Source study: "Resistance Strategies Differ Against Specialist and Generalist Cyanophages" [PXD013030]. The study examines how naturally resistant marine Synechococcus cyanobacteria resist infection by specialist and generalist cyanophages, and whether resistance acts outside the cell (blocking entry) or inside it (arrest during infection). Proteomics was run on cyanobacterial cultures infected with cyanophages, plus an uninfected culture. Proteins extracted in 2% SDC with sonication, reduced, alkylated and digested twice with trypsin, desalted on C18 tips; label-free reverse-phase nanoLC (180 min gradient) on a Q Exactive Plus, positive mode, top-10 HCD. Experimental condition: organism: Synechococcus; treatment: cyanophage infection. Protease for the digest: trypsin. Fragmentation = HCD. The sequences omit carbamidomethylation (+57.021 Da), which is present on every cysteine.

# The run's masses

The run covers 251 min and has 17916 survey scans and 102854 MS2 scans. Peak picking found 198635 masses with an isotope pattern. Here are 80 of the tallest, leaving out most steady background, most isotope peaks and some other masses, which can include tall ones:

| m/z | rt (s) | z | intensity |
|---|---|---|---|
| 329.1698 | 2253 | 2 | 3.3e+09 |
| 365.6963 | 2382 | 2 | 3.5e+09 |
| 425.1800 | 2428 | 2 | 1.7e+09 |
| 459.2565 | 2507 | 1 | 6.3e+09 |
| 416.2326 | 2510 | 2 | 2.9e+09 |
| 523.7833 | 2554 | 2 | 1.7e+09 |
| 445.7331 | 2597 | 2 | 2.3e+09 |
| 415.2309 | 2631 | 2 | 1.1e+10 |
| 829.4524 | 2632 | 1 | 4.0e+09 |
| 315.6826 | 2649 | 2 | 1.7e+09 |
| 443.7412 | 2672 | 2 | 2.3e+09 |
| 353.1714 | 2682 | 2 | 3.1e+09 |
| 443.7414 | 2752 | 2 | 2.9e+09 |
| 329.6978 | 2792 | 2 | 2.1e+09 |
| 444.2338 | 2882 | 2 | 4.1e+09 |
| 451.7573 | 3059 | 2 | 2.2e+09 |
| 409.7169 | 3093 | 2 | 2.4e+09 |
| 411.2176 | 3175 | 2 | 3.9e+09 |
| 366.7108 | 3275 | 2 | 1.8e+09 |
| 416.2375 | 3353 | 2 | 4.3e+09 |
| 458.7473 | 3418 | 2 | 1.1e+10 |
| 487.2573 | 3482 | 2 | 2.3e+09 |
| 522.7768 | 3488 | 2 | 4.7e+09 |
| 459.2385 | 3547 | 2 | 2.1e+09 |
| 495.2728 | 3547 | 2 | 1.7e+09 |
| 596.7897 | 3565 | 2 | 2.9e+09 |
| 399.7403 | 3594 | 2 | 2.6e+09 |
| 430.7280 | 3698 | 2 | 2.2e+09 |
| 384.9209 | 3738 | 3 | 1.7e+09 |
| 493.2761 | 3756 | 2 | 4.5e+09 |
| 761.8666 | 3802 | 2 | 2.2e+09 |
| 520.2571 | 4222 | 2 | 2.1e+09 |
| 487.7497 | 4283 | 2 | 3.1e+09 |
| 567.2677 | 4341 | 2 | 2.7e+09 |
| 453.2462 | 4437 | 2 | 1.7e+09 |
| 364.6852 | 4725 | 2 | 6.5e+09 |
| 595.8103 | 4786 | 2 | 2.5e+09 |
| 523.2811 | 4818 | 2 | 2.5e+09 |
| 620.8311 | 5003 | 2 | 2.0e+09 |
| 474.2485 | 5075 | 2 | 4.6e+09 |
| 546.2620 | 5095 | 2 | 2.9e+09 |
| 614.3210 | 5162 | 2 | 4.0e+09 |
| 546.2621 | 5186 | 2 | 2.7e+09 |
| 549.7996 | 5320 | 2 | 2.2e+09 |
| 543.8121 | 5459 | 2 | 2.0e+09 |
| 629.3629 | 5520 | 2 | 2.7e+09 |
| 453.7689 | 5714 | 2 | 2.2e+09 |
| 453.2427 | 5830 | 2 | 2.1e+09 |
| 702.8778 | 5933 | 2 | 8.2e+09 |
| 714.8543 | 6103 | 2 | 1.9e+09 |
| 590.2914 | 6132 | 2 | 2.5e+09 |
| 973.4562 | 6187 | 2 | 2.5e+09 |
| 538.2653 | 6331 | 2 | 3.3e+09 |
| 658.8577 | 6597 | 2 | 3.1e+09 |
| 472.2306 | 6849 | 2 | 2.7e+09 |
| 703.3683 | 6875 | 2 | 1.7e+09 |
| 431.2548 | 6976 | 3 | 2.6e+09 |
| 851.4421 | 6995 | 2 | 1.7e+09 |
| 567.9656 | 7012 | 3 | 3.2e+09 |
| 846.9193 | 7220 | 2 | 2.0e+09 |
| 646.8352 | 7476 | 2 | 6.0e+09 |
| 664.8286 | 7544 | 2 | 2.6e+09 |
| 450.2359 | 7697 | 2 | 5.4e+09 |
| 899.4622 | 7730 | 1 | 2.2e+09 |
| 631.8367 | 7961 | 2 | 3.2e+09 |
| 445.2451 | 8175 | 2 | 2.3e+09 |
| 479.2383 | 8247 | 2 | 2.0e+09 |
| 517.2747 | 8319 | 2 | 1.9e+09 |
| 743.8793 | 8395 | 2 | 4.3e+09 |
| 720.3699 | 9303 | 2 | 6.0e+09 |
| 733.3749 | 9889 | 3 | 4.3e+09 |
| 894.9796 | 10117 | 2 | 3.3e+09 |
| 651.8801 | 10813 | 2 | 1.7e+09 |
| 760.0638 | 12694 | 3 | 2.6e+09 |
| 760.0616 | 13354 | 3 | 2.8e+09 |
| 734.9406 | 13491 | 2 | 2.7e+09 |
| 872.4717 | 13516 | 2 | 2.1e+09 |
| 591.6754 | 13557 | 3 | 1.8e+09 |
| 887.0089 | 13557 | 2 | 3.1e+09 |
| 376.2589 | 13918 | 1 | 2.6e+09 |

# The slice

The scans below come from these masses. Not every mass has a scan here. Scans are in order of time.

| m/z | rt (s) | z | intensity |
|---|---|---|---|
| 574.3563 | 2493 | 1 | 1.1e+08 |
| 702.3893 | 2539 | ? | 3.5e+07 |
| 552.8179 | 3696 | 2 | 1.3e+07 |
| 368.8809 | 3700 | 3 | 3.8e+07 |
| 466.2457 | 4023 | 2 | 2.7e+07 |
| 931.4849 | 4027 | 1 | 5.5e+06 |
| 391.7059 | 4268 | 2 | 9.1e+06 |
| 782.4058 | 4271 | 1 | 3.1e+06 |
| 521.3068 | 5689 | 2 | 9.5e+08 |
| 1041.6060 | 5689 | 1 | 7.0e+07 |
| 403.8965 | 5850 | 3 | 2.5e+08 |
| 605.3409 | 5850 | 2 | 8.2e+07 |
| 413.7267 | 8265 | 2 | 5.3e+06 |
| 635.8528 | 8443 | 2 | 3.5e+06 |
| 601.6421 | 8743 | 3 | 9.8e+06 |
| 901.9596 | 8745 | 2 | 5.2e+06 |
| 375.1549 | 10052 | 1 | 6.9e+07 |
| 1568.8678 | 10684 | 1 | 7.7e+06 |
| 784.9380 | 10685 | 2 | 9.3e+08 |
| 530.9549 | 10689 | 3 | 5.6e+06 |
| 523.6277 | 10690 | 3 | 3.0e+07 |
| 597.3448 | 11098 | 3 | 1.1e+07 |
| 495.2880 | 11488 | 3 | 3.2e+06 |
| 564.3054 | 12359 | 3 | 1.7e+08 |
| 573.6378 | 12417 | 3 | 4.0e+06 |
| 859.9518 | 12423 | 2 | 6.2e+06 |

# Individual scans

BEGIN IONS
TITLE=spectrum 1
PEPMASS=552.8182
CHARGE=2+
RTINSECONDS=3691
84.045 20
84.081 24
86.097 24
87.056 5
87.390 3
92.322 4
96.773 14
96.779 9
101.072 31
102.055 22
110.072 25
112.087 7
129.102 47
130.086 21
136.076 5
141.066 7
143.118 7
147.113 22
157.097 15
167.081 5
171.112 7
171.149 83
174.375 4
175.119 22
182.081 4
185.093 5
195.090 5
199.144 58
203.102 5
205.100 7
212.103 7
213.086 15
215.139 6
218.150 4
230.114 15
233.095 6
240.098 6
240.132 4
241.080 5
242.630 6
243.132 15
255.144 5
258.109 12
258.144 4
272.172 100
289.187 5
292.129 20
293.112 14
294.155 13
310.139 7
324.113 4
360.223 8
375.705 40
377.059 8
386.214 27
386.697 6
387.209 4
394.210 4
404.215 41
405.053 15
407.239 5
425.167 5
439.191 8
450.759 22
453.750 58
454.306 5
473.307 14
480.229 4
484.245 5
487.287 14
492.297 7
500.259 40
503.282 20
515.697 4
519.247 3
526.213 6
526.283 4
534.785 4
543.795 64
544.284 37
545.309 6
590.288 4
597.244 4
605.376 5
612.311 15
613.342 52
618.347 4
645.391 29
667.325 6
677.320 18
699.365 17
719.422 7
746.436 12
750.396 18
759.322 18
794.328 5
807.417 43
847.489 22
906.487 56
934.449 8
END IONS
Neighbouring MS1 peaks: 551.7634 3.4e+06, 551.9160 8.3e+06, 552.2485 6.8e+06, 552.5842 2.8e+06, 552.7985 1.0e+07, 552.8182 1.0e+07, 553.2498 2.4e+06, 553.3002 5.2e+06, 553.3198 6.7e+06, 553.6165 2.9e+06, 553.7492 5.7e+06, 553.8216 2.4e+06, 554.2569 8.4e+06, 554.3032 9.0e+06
Labelled peaks: 86.10 (L/I immonium), 87.06 (N immonium), 110.07 (H immonium), 112.09 (R-NH3 immonium), 171.15 (a2), 175.12 (y1), 199.14 (b2), 294.16 (int. VGH), 375.71 (y6++), 386.21 (y3), 404.22 (y7++), 407.24 (int. VGHI), 453.75 (y8++), 492.30 (b5), 500.26 (y4), 503.28 (y9++), 605.38 (b6), 613.34 (y5), 719.42 (b7), 750.40 (y6), 807.42 (y7), 906.49 (y8)
Putative peptide: VVVGHINPNR
Estimated confidence: 0.98
Runners-up: nothing close

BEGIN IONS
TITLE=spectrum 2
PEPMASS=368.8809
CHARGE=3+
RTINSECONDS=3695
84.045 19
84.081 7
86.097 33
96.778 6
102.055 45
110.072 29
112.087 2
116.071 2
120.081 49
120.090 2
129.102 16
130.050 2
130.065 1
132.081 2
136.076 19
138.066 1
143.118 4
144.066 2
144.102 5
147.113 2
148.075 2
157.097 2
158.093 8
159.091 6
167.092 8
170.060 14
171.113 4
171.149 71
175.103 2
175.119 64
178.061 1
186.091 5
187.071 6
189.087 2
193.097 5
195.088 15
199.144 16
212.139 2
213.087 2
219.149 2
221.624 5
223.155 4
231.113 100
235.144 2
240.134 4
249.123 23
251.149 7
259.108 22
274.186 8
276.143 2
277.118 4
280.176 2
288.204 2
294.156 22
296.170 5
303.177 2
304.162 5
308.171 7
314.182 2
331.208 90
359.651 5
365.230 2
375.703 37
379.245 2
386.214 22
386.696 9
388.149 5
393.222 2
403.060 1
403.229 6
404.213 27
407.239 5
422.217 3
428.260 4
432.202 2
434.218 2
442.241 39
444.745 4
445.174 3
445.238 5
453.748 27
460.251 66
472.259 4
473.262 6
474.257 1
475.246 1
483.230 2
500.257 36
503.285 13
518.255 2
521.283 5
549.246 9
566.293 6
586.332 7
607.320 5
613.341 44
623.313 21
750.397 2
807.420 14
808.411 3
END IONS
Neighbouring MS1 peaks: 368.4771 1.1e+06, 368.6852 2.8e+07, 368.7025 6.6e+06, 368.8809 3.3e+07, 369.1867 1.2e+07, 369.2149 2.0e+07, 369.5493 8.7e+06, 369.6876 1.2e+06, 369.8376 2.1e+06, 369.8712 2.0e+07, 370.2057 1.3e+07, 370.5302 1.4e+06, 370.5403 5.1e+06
Same neutral mass as scan 1, in a different charge state and at about the same time. Shared peaks include that scan's y4, y5, y6, y6++, y7, y7++, y8++ and y9++.
Labelled peaks: 86.10 (L/I immonium), 110.07 (H immonium), 112.09 (R-NH3 immonium), 158.09 (y1-NH3), 171.15 (a2), 175.12 (y1), 199.14 (b2), 294.16 (int. VGH), 308.17 (int. GHI), 375.70 (y6++), 386.21 (y3), 393.22 (int. VVGH), 404.21 (y7++), 407.24 (int. VGHI), 422.22 (int. GHIN), 445.24 (y8-NH3++), 453.75 (y8++), 483.23 (y4-NH3), 500.26 (y4), 503.29 (y9++), 613.34 (y5), 750.40 (y6), 807.42 (y7)
Putative peptide: VVVGHINPNR
Estimated confidence: 0.99
Runners-up: nothing close

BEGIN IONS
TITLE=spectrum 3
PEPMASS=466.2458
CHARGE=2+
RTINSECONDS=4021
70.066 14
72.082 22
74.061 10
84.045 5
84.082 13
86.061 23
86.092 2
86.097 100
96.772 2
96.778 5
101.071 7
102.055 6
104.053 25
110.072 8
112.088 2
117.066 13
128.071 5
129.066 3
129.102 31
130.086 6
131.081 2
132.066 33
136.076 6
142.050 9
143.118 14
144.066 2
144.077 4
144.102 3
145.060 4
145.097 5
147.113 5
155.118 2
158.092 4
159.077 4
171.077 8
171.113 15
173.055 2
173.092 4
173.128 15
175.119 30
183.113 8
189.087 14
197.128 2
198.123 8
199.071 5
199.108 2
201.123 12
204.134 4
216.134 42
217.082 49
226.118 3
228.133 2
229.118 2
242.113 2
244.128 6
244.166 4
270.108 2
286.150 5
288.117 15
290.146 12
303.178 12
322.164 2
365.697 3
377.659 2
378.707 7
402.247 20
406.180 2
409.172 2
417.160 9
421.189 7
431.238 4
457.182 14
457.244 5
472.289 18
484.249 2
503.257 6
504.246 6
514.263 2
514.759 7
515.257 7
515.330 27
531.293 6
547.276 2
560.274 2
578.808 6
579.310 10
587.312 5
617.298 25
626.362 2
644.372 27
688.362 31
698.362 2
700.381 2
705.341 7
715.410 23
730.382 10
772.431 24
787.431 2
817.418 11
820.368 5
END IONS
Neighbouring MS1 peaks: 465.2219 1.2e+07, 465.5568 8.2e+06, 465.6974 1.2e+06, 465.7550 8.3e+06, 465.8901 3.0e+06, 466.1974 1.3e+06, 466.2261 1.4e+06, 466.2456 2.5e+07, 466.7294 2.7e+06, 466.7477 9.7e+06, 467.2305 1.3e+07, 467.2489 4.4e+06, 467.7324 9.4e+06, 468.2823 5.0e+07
Labelled peaks: 72.08 (V immonium), 74.06 (T immonium), 84.05 (E-H2O immonium), 86.10 (L/I immonium), 101.07 (Q immonium), 102.06 (E immonium), 112.09 (R-NH3 immonium), 158.09 (y1-NH3), 175.12 (y1), 189.09 (a2), 199.07 (b2-H2O), 217.08 (b2), 270.11 (b3-H2O), 286.15 (y2-NH3), 288.12 (b3), 303.18 (y2), 402.25 (y3), 417.16 (b4), 457.24 (p-H2O++), 515.33 (y4), 626.36 (y5-H2O), 644.37 (y5), 715.41 (y6)
Putative peptide: DTAELVQR
Estimated confidence: 0.99
Runners-up: nothing close

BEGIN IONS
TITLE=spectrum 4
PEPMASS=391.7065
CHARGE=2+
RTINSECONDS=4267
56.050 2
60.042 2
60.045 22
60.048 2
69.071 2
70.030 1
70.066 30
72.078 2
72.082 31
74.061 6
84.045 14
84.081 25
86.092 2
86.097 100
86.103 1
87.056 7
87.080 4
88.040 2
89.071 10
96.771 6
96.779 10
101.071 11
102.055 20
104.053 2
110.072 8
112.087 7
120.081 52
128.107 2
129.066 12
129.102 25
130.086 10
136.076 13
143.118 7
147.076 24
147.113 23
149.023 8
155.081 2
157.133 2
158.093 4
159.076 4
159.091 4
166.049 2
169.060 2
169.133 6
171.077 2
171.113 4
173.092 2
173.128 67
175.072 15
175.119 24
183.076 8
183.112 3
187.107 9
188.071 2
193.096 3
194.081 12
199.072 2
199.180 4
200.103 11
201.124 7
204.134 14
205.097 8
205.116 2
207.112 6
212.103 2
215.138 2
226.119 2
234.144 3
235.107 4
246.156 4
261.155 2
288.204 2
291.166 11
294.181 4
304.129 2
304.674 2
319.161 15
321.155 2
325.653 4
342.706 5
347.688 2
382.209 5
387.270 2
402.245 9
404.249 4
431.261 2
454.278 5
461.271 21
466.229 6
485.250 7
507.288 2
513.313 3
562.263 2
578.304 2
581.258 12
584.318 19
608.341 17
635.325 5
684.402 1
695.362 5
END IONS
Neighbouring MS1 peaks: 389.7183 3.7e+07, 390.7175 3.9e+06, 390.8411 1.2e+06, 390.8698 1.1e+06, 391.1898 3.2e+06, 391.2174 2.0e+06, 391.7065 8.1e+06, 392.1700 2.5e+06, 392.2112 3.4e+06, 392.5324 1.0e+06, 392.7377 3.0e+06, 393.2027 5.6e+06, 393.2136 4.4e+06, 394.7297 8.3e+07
Labelled peaks: 60.05 (a1), 84.08 (K-NH3 immonium), 86.10 (L/I immonium), 120.08 (F immonium), 129.10 (y1-H2O), 130.09 (y1-NH3), 147.08 (a2), 147.11 (y1), 175.07 (b2), 234.14 (y2), 291.17 (y3), 304.13 (b3-H2O), 304.67 (y6++), 404.25 (y4), 461.27 (y5), 608.34 (y6)
Putative peptide: SSFGLGSK
Estimated confidence: 0.98
Runners-up: nothing close

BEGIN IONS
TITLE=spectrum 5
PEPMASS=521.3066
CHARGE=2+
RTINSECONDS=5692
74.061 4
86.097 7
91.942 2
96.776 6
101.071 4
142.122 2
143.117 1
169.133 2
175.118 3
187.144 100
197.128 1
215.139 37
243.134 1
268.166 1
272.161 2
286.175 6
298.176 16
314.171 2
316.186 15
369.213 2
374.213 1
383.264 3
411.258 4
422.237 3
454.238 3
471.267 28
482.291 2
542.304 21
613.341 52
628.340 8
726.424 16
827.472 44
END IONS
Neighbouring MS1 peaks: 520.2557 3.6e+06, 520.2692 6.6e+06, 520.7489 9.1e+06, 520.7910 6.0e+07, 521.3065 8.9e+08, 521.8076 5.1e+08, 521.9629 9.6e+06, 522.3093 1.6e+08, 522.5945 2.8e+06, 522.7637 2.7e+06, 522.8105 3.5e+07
Labelled peaks: 74.06 (a1), 86.10 (L/I immonium), 175.12 (y1), 187.14 (a2), 197.13 (b2-H2O), 215.14 (b2), 268.17 (int. TIA-H2O), 286.18 (int. TIA), 298.18 (b3-H2O), 316.19 (b3), 374.21 (y4), 411.26 (b4-H2O), 454.24 (y5-NH3), 471.27 (y5), 482.29 (b5-H2O), 542.30 (y6), 613.34 (y7), 726.42 (y8), 827.47 (y9)
Putative peptide: TITIAAPGAAR
Estimated confidence: 0.99
Runners-up: nothing close

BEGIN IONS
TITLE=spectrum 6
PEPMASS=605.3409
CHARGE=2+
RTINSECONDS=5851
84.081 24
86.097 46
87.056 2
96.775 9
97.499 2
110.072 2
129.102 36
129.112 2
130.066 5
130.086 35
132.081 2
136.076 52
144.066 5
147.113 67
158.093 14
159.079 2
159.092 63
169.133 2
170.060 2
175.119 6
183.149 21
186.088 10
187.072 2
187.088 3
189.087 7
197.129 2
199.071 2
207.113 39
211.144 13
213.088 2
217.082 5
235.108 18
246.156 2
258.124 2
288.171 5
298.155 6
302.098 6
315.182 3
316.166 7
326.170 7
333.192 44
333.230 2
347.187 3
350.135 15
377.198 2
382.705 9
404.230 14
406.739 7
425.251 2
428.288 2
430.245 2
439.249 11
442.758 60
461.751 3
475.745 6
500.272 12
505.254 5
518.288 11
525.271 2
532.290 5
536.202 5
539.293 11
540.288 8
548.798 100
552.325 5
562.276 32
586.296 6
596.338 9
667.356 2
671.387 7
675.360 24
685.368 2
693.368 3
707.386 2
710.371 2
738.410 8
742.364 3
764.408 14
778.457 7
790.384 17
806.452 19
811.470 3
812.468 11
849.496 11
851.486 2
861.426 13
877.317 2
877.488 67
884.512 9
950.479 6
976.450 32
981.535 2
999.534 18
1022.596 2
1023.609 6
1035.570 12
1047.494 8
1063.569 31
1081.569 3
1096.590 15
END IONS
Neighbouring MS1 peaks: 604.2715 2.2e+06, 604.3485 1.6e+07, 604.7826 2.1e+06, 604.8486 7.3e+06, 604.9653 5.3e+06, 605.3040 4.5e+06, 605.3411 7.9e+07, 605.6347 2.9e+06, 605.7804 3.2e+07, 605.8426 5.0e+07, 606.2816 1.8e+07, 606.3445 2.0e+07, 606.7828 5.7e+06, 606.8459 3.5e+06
Labelled peaks: 84.08 (K-NH3 immonium), 86.10 (L/I immonium), 129.10 (y1-H2O), 130.09 (y1-NH3), 147.11 (y1), 159.09 (W immonium), 183.15 (a2), 211.14 (b2), 213.09 (int. PD), 258.12 (int. AW), 315.18 (y2-H2O), 316.17 (y2-NH3), 326.17 (b3), 333.19 (y2), 404.23 (y3), 430.25 (b9-H2O++), 439.25 (b9++), 442.76 (y8++), 500.27 (y9++), 532.29 (b10++), 539.29 (b5), 540.29 (y10-NH3++), 548.80 (y10++), 596.34 (p-H2O++), 671.39 (y6), 707.39 (b7), 778.46 (a8), 806.45 (b8), 849.50 (a9), 877.49 (b9), 884.51 (y8), 981.54 (y9-H2O), 999.53 (y9), 1035.57 (a10), 1063.57 (b10), 1096.59 (y10)
Putative peptide: LPDGRPAVAWK
Estimated confidence: 0.99
Runners-up: nothing close

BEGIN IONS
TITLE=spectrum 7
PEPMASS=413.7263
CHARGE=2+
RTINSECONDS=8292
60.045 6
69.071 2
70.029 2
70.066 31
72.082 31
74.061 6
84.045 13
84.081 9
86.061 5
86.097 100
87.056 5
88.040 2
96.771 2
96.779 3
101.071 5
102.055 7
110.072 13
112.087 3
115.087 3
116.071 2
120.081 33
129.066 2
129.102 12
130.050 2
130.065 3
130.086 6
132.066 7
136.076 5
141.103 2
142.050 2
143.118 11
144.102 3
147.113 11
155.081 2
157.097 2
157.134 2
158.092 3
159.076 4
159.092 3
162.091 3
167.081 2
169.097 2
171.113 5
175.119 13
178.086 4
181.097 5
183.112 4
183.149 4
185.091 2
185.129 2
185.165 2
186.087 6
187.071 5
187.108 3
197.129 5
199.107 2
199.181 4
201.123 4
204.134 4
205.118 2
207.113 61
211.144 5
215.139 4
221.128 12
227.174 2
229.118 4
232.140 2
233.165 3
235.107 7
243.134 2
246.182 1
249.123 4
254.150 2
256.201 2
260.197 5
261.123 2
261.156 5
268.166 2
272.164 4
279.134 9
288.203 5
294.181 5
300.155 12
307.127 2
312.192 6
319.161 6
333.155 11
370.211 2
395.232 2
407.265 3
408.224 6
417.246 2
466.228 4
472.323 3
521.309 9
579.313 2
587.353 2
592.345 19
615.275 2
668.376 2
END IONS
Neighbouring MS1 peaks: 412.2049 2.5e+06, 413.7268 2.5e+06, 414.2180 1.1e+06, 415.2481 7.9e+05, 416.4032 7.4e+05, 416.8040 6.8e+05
Labelled peaks: 60.05 (a1), 84.08 (K-NH3 immonium), 86.10 (L/I immonium), 87.06 (N immonium), 120.08 (F immonium), 129.10 (y1-H2O), 130.09 (y1-NH3), 147.11 (y1), 159.08 (b2), 261.16 (y4++), 294.18 (y2), 333.16 (int. AFN), 370.21 (y6++), 407.27 (y3), 521.31 (y4), 668.38 (y5)
Putative peptide: SAFNLFK
Estimated confidence: 0.99
Runners-up: nothing close

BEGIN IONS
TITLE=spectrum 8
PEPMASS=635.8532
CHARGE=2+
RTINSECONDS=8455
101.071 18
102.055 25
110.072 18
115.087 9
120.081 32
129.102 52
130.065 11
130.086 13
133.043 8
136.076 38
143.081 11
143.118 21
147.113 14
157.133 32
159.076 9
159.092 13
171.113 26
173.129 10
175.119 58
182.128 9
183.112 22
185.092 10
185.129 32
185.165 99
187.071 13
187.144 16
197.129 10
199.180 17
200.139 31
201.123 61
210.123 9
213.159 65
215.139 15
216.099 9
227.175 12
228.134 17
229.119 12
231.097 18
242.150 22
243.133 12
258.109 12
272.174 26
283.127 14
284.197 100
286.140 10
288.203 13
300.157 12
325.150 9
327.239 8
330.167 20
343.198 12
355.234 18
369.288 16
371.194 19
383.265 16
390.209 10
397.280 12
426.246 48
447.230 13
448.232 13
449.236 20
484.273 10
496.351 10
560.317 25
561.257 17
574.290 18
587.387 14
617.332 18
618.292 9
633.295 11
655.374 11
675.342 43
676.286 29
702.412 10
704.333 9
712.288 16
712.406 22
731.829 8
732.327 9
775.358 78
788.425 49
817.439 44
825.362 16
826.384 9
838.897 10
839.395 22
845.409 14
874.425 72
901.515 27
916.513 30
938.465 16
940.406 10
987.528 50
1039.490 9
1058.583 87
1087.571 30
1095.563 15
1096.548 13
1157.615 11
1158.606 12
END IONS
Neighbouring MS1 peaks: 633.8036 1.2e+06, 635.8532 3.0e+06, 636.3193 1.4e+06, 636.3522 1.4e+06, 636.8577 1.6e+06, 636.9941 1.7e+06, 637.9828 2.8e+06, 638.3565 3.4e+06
Labelled peaks: 101.07 (Q immonium), 102.06 (E immonium), 143.12 (a2), 171.11 (b2), 175.12 (y1), 284.20 (b3), 369.29 (a4), 383.27 (int. GLLV), 397.28 (b4), 496.35 (b5), 561.26 (y4), 676.29 (y5), 775.36 (y6), 874.43 (y7), 1157.62 (y10)
Putative peptide: LGLLVVDEEQR
Estimated confidence: 0.99
Runners-up: nothing close

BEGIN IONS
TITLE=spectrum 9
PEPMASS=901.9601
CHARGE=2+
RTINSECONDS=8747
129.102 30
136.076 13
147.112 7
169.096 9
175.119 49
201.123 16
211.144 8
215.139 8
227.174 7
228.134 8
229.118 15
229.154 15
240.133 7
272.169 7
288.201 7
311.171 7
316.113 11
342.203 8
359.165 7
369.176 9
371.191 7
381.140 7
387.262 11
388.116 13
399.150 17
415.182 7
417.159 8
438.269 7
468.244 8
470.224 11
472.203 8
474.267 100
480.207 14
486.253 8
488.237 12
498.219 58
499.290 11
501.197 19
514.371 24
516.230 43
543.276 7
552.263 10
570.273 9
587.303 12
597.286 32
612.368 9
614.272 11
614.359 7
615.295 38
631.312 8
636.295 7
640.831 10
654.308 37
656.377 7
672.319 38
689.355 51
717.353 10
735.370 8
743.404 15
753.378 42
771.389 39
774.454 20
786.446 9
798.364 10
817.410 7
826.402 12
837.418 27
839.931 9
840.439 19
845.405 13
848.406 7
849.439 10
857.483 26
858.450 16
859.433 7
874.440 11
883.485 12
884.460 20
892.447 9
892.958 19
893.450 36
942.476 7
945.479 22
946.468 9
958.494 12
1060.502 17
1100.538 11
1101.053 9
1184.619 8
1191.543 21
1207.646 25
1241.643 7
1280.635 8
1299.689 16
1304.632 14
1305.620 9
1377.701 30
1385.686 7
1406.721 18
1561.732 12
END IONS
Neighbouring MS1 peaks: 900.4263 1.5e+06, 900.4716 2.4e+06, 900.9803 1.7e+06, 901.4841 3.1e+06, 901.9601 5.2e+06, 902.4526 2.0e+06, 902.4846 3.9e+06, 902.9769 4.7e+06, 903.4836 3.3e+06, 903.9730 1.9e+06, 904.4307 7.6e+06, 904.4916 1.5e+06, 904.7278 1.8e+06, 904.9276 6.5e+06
Labelled peaks: 175.12 (y1), 371.19 (int. LAGE), 499.29 (b5), 612.37 (b6), 689.36 (y7), 743.40 (b7), 840.44 (b8-H2O), 858.45 (b8), 874.44 (y9), 892.96 (p-H2O++), 893.45 (p-NH3++), 945.48 (y10), 1060.50 (y11), 1191.54 (y12), 1304.63 (y13), 1561.73 (y16)
Putative peptide: KLAGELMDAANEAGSAVR
Estimated confidence: 0.90
Runners-up: nothing close

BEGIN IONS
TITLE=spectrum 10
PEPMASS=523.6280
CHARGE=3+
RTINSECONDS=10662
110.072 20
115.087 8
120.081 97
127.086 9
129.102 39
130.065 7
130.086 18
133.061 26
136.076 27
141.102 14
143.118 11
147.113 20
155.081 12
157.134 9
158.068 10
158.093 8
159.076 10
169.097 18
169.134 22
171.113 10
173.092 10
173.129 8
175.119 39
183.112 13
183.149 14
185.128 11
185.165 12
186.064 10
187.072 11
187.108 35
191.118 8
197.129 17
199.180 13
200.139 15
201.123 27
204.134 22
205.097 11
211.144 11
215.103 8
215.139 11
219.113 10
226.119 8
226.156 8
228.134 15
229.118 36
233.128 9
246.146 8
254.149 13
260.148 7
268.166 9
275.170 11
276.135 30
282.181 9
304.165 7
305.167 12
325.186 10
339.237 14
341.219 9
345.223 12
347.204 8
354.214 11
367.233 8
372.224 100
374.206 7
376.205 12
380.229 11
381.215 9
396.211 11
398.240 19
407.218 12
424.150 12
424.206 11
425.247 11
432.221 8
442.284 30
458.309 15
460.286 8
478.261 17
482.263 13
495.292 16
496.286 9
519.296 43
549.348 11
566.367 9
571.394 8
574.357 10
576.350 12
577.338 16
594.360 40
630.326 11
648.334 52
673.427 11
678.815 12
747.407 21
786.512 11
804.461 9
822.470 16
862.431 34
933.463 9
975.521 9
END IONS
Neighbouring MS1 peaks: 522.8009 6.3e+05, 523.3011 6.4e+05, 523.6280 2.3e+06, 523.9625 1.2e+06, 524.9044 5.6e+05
Labelled peaks: 120.08 (F immonium), 127.09 (int. GP-CO), 129.10 (y1-H2O), 130.09 (y1-NH3), 141.10 (int. PA-CO), 143.12 (int. IG-CO), 147.11 (y1), 155.08 (int. GP), 169.10 (int. PA), 169.13 (int. PV-CO), 171.11 (int. IG), 187.11 (y2-NH3), 197.13 (int. PV), 200.14 (a2), 201.12 (int. LD-CO), 204.13 (y2), 215.10 (int. DV), 226.12 (int. PAG), 228.13 (b2), 229.12 (int. LD), 254.15 (int. GPV), 260.15 (y5++), 268.17 (int. IGP), 275.17 (y3), 341.22 (b3), 354.21 (y4-H2O), 367.23 (int. VIGP), 372.22 (y4), 374.21 (y7++), 380.23 (b4-H2O), 381.22 (b4-NH3), 398.24 (b4), 495.29 (b5), 519.30 (y5), 566.37 (a6), 576.35 (b6-H2O), 577.34 (b6-NH3), 594.36 (b6), 630.33 (y6-H2O), 648.33 (y6), 747.41 (y7), 804.46 (b8-H2O), 822.47 (b8), 862.43 (y8), 975.52 (y9)
Putative peptide: QVIGPVLDVEFPAGK
Estimated confidence: 0.99
Runners-up: nothing close

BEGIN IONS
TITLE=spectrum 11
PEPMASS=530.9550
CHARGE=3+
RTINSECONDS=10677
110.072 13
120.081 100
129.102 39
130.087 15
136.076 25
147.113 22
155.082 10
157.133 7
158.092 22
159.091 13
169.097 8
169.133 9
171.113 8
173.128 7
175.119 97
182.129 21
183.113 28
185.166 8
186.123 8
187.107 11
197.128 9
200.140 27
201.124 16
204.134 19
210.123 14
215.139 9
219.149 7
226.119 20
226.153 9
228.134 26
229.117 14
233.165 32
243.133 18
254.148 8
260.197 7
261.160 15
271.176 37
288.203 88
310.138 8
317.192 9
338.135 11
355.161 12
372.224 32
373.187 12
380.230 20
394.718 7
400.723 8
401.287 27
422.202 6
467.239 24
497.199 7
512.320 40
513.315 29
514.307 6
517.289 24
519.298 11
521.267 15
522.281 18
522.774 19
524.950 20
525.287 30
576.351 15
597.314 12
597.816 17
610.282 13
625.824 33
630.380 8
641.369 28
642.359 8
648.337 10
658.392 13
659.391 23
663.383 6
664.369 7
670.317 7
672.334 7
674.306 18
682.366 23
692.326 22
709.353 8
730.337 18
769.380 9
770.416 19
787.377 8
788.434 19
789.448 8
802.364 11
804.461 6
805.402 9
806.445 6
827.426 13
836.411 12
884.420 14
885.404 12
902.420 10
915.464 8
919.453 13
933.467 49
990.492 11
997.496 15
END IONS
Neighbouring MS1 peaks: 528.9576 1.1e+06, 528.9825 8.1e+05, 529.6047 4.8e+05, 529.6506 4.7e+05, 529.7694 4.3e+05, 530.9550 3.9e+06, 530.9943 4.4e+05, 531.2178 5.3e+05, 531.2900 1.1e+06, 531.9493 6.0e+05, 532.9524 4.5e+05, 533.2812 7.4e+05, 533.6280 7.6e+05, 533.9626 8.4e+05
Relative to scan 10, this peptide measures about 21.98 Da heavier. Recurring here: scan 10's b2, y1, y2, y4 and y5. Shifted by that mass: scan 10's y6 to 670.32, y7 to 769.38, y8 to 884.42, y9 to 997.50.
Labelled peaks: 120.08 (F immonium), 129.10 (y1-H2O), 130.09 (y1-NH3), 147.11 (y1), 186.12 (y2-H2O), 187.11 (y2-NH3), 200.14 (a2), 204.13 (y2), 210.12 (b2-H2O), 226.12 (int. PAG), 228.13 (b2), 254.15 (int. GPV), 372.22 (y4), 373.19 (int. FPAG), 380.23 (b4-H2O), 519.30 (y5), 524.95 (p-H2O+++), 525.29 (p-H2O+++ isotope), 576.35 (b6-H2O), 597.31 (y11++), 597.82 (y11++ isotope), 625.82 (y12++), 670.32 (y6), 682.37 (y13++), 769.38 (y7), 804.46 (b8-H2O), 884.42 (y8), 997.50 (y9)
Putative peptide: QVIGPVLDVEFPAGK, carrying a sodium ion in place of a proton (+21.982 Da) at an undetermined site
Estimated confidence: 0.90
Runners-up: nothing close

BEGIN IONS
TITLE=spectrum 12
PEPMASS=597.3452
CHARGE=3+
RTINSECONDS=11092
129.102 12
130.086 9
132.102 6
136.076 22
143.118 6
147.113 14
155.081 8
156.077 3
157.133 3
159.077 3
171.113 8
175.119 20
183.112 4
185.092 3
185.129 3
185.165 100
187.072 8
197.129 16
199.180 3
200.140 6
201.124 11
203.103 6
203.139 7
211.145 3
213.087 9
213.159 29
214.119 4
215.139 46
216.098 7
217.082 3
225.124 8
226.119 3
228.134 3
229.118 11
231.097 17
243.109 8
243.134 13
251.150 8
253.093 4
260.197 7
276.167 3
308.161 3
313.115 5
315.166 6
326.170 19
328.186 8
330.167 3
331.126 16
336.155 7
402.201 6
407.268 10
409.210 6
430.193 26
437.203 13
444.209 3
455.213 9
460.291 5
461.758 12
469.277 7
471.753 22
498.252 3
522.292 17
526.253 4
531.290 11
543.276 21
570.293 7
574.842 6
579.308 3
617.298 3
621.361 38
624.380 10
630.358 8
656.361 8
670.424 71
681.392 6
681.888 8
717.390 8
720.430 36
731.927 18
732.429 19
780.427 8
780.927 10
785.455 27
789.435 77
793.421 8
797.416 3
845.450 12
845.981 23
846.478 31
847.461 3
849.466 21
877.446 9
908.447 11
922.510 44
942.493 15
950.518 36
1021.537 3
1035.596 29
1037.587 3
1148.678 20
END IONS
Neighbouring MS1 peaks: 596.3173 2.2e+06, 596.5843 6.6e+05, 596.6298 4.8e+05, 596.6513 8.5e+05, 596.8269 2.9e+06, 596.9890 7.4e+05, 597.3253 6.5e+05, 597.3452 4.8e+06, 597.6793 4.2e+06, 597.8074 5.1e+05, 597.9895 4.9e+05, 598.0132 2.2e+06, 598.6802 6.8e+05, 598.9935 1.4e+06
Labelled peaks: no ion series assigned
Putative peptide: no peptide assigned

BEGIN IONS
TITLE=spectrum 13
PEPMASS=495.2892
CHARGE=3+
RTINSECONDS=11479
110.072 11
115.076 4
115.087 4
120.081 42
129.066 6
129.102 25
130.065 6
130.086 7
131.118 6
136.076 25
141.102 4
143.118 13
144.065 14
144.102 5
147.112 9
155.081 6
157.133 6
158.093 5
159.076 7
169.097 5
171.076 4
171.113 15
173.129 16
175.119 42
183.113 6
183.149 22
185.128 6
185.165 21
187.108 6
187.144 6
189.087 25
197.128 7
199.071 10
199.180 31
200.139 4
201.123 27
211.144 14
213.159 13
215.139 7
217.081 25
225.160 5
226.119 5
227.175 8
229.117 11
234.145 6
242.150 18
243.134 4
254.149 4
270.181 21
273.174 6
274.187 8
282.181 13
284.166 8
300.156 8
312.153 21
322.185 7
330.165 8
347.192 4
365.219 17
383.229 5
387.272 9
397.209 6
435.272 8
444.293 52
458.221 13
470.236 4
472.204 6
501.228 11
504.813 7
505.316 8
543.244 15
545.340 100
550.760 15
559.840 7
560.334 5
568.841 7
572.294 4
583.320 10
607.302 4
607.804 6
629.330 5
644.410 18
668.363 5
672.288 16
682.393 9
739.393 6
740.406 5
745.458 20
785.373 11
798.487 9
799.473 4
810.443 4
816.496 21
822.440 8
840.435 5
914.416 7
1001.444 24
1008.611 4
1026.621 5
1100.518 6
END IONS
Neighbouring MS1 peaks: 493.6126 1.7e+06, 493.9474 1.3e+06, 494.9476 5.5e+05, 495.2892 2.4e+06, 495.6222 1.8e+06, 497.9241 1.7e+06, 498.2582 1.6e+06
Labelled peaks: no ion series assigned
Putative peptide: unassigned

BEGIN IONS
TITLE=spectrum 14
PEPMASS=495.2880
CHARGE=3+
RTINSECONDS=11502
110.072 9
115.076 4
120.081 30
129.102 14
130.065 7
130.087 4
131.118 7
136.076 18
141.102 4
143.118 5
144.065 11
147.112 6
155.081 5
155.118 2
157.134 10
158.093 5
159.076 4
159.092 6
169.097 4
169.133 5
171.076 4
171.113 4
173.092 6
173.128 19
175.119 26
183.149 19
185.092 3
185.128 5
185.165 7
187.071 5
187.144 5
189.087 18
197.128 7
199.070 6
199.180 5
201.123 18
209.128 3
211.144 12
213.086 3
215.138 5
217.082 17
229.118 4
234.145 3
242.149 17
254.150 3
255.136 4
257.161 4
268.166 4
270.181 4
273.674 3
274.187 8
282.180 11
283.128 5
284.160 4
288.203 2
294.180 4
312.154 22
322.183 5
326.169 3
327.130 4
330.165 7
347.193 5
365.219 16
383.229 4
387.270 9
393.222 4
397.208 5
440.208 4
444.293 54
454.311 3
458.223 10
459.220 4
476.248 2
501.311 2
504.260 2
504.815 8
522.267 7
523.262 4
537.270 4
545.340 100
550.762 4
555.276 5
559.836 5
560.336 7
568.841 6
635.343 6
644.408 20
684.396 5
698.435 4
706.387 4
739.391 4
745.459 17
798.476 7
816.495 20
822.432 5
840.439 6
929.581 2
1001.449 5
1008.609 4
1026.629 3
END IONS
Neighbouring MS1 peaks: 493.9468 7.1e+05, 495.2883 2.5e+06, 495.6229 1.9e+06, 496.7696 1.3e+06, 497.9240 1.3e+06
Labelled peaks: no ion series assigned
Putative peptide: no peptide assigned

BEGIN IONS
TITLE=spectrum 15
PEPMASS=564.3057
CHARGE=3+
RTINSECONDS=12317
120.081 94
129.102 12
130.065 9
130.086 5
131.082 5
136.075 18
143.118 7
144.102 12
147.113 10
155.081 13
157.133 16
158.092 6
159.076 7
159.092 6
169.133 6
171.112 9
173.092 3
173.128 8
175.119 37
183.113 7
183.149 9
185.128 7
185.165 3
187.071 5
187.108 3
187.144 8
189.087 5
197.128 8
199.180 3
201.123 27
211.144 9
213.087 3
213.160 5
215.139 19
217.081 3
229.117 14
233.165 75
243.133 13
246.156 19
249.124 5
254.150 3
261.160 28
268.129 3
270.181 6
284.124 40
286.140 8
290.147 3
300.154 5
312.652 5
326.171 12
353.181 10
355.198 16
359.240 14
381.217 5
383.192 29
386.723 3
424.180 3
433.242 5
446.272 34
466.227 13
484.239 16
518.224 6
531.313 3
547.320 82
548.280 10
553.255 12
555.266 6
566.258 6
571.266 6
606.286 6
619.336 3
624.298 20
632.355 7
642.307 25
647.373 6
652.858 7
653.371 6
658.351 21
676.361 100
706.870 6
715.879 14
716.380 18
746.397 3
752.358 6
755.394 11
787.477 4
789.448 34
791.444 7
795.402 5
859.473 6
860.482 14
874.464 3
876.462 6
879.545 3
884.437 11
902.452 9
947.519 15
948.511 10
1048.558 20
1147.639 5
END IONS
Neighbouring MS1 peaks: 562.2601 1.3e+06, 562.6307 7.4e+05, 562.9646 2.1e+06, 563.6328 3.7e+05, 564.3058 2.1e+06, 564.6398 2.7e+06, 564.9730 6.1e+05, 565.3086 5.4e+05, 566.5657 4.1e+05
Labelled peaks: 120.08 (F immonium), 131.08 (int. SA-CO), 155.08 (int. PG), 157.13 (int. AI-CO), 158.09 (y1-NH3), 159.08 (int. SA), 173.13 (int. VT-CO), 175.12 (y1), 183.11 (int. VT-H2O), 183.15 (int. LP-CO), 185.13 (int. AI), 187.07 (int. GE), 189.09 (int. TS), 201.12 (int. VT), 211.14 (int. LP), 215.14 (int. IE-CO), 229.12 (int. EV), 233.17 (a2), 243.13 (int. IE), 246.16 (y2), 261.16 (b2), 268.13 (int. GEV-H2O), 284.12 (int. PGE), 286.14 (int. GEV), 359.24 (y3), 383.19 (int. PGEV), 446.27 (y4), 484.24 (int. PGEVT), 547.32 (y5), 658.35 (y6-H2O), 676.36 (y6), 706.87 (y14-H2O++), 715.88 (y14++), 716.38 (y14++ isotope), 789.45 (y7), 860.48 (y8), 874.46 (a9), 902.45 (b9), 947.52 (y9), 1048.56 (y10), 1147.64 (y11)
Putative peptide: FLPGEVTSAIETSLAR
Estimated confidence: 0.99
Runners-up: nothing close

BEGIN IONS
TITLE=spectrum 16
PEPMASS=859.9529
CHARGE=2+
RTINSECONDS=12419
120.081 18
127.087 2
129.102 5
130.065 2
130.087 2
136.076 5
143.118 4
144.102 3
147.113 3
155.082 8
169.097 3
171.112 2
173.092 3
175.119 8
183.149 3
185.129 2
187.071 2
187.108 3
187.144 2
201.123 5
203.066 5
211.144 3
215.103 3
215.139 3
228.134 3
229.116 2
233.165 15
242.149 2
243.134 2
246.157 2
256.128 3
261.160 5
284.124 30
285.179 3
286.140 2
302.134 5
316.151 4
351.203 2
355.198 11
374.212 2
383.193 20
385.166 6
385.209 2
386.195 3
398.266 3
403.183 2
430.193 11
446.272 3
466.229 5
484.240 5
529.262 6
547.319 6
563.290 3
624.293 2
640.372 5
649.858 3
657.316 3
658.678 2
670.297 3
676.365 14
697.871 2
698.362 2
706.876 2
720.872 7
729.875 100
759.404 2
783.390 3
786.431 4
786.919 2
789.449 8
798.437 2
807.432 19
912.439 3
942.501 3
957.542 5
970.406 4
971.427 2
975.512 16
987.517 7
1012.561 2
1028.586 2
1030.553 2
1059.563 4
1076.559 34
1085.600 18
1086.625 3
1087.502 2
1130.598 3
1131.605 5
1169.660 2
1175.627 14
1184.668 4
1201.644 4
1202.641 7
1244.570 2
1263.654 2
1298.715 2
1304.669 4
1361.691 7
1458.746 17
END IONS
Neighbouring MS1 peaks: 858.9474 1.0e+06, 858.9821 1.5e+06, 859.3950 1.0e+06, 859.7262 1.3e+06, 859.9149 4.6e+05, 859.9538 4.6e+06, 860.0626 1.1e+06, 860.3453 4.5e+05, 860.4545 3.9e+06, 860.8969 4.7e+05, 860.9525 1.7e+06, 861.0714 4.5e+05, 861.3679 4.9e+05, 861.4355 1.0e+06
Compared with scan 15, this peptide measures about 28.00 Da heavier. Recurring here: that scan's b2, y1, y2, y4, y5, y6 and y7. Shifted by that mass, divided by the ion's charge: scan 15's y9 to 975.51, y10 to 1076.56, y11 to 1175.63, y14++ to 729.88.
Labelled peaks: 120.08 (F immonium), 127.09 (int. PG-CO), 155.08 (int. PG), 175.12 (y1), 183.15 (int. LP-CO), 185.13 (int. AI), 187.07 (int. GE), 201.12 (int. VT), 211.14 (int. LP), 215.14 (int. IE-CO), 229.12 (int. EV), 233.17 (a2), 243.13 (int. IE), 246.16 (y2), 261.16 (b2), 284.12 (int. PGE), 286.14 (int. GEV), 316.15 (int. VTS[Formyl]), 383.19 (int. PGEV), 446.27 (y4), 484.24 (int. PGEVT), 547.32 (y5), 676.37 (y6), 720.87 (y14-H2O++), 729.88 (y14++), 789.45 (y7), 912.44 (b9-H2O), 975.51 (y9), 1076.56 (y10), 1175.63 (y11), 1304.67 (y12), 1361.69 (y13), 1458.75 (y14)
Putative peptide: FLPGEVTS[Formyl]AIETSLAR
Estimated confidence: 0.85
Runners-up: nothing close

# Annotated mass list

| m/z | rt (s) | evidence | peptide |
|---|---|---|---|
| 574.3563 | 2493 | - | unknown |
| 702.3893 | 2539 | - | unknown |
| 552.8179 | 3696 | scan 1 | VVVGHINPNR |
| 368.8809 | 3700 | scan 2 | VVVGHINPNR |
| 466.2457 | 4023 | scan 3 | DTAELVQR |
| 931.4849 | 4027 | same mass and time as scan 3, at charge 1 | DTAELVQR |
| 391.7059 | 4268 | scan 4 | SSFGLGSK |
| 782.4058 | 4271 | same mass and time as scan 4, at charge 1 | SSFGLGSK |
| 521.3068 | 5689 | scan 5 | TITIAAPGAAR |
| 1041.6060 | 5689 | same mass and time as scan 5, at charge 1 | TITIAAPGAAR |
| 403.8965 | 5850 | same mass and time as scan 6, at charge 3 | LPDGRPAVAWK |
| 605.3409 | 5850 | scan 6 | LPDGRPAVAWK |
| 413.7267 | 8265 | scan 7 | SAFNLFK |
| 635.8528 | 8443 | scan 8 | LGLLVVDEEQR |
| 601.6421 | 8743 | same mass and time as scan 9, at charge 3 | KLAGELMDAANEAGSAVR |
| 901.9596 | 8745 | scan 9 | KLAGELMDAANEAGSAVR |
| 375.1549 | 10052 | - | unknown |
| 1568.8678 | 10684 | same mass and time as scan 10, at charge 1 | QVIGPVLDVEFPAGK |
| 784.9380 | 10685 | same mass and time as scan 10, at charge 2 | QVIGPVLDVEFPAGK |
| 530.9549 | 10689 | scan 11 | QVIGPVLDVEFPAGK + a sodium ion in place of a proton (+21.982 Da) (site open) |
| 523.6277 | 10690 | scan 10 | QVIGPVLDVEFPAGK |
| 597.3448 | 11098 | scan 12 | unknown |
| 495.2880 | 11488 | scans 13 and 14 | unknown |
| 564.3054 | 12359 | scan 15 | FLPGEVTSAIETSLAR |
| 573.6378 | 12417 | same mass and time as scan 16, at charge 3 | FLPGEVTS[Formyl]AIETSLAR |
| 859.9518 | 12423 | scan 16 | FLPGEVTS[Formyl]AIETSLAR |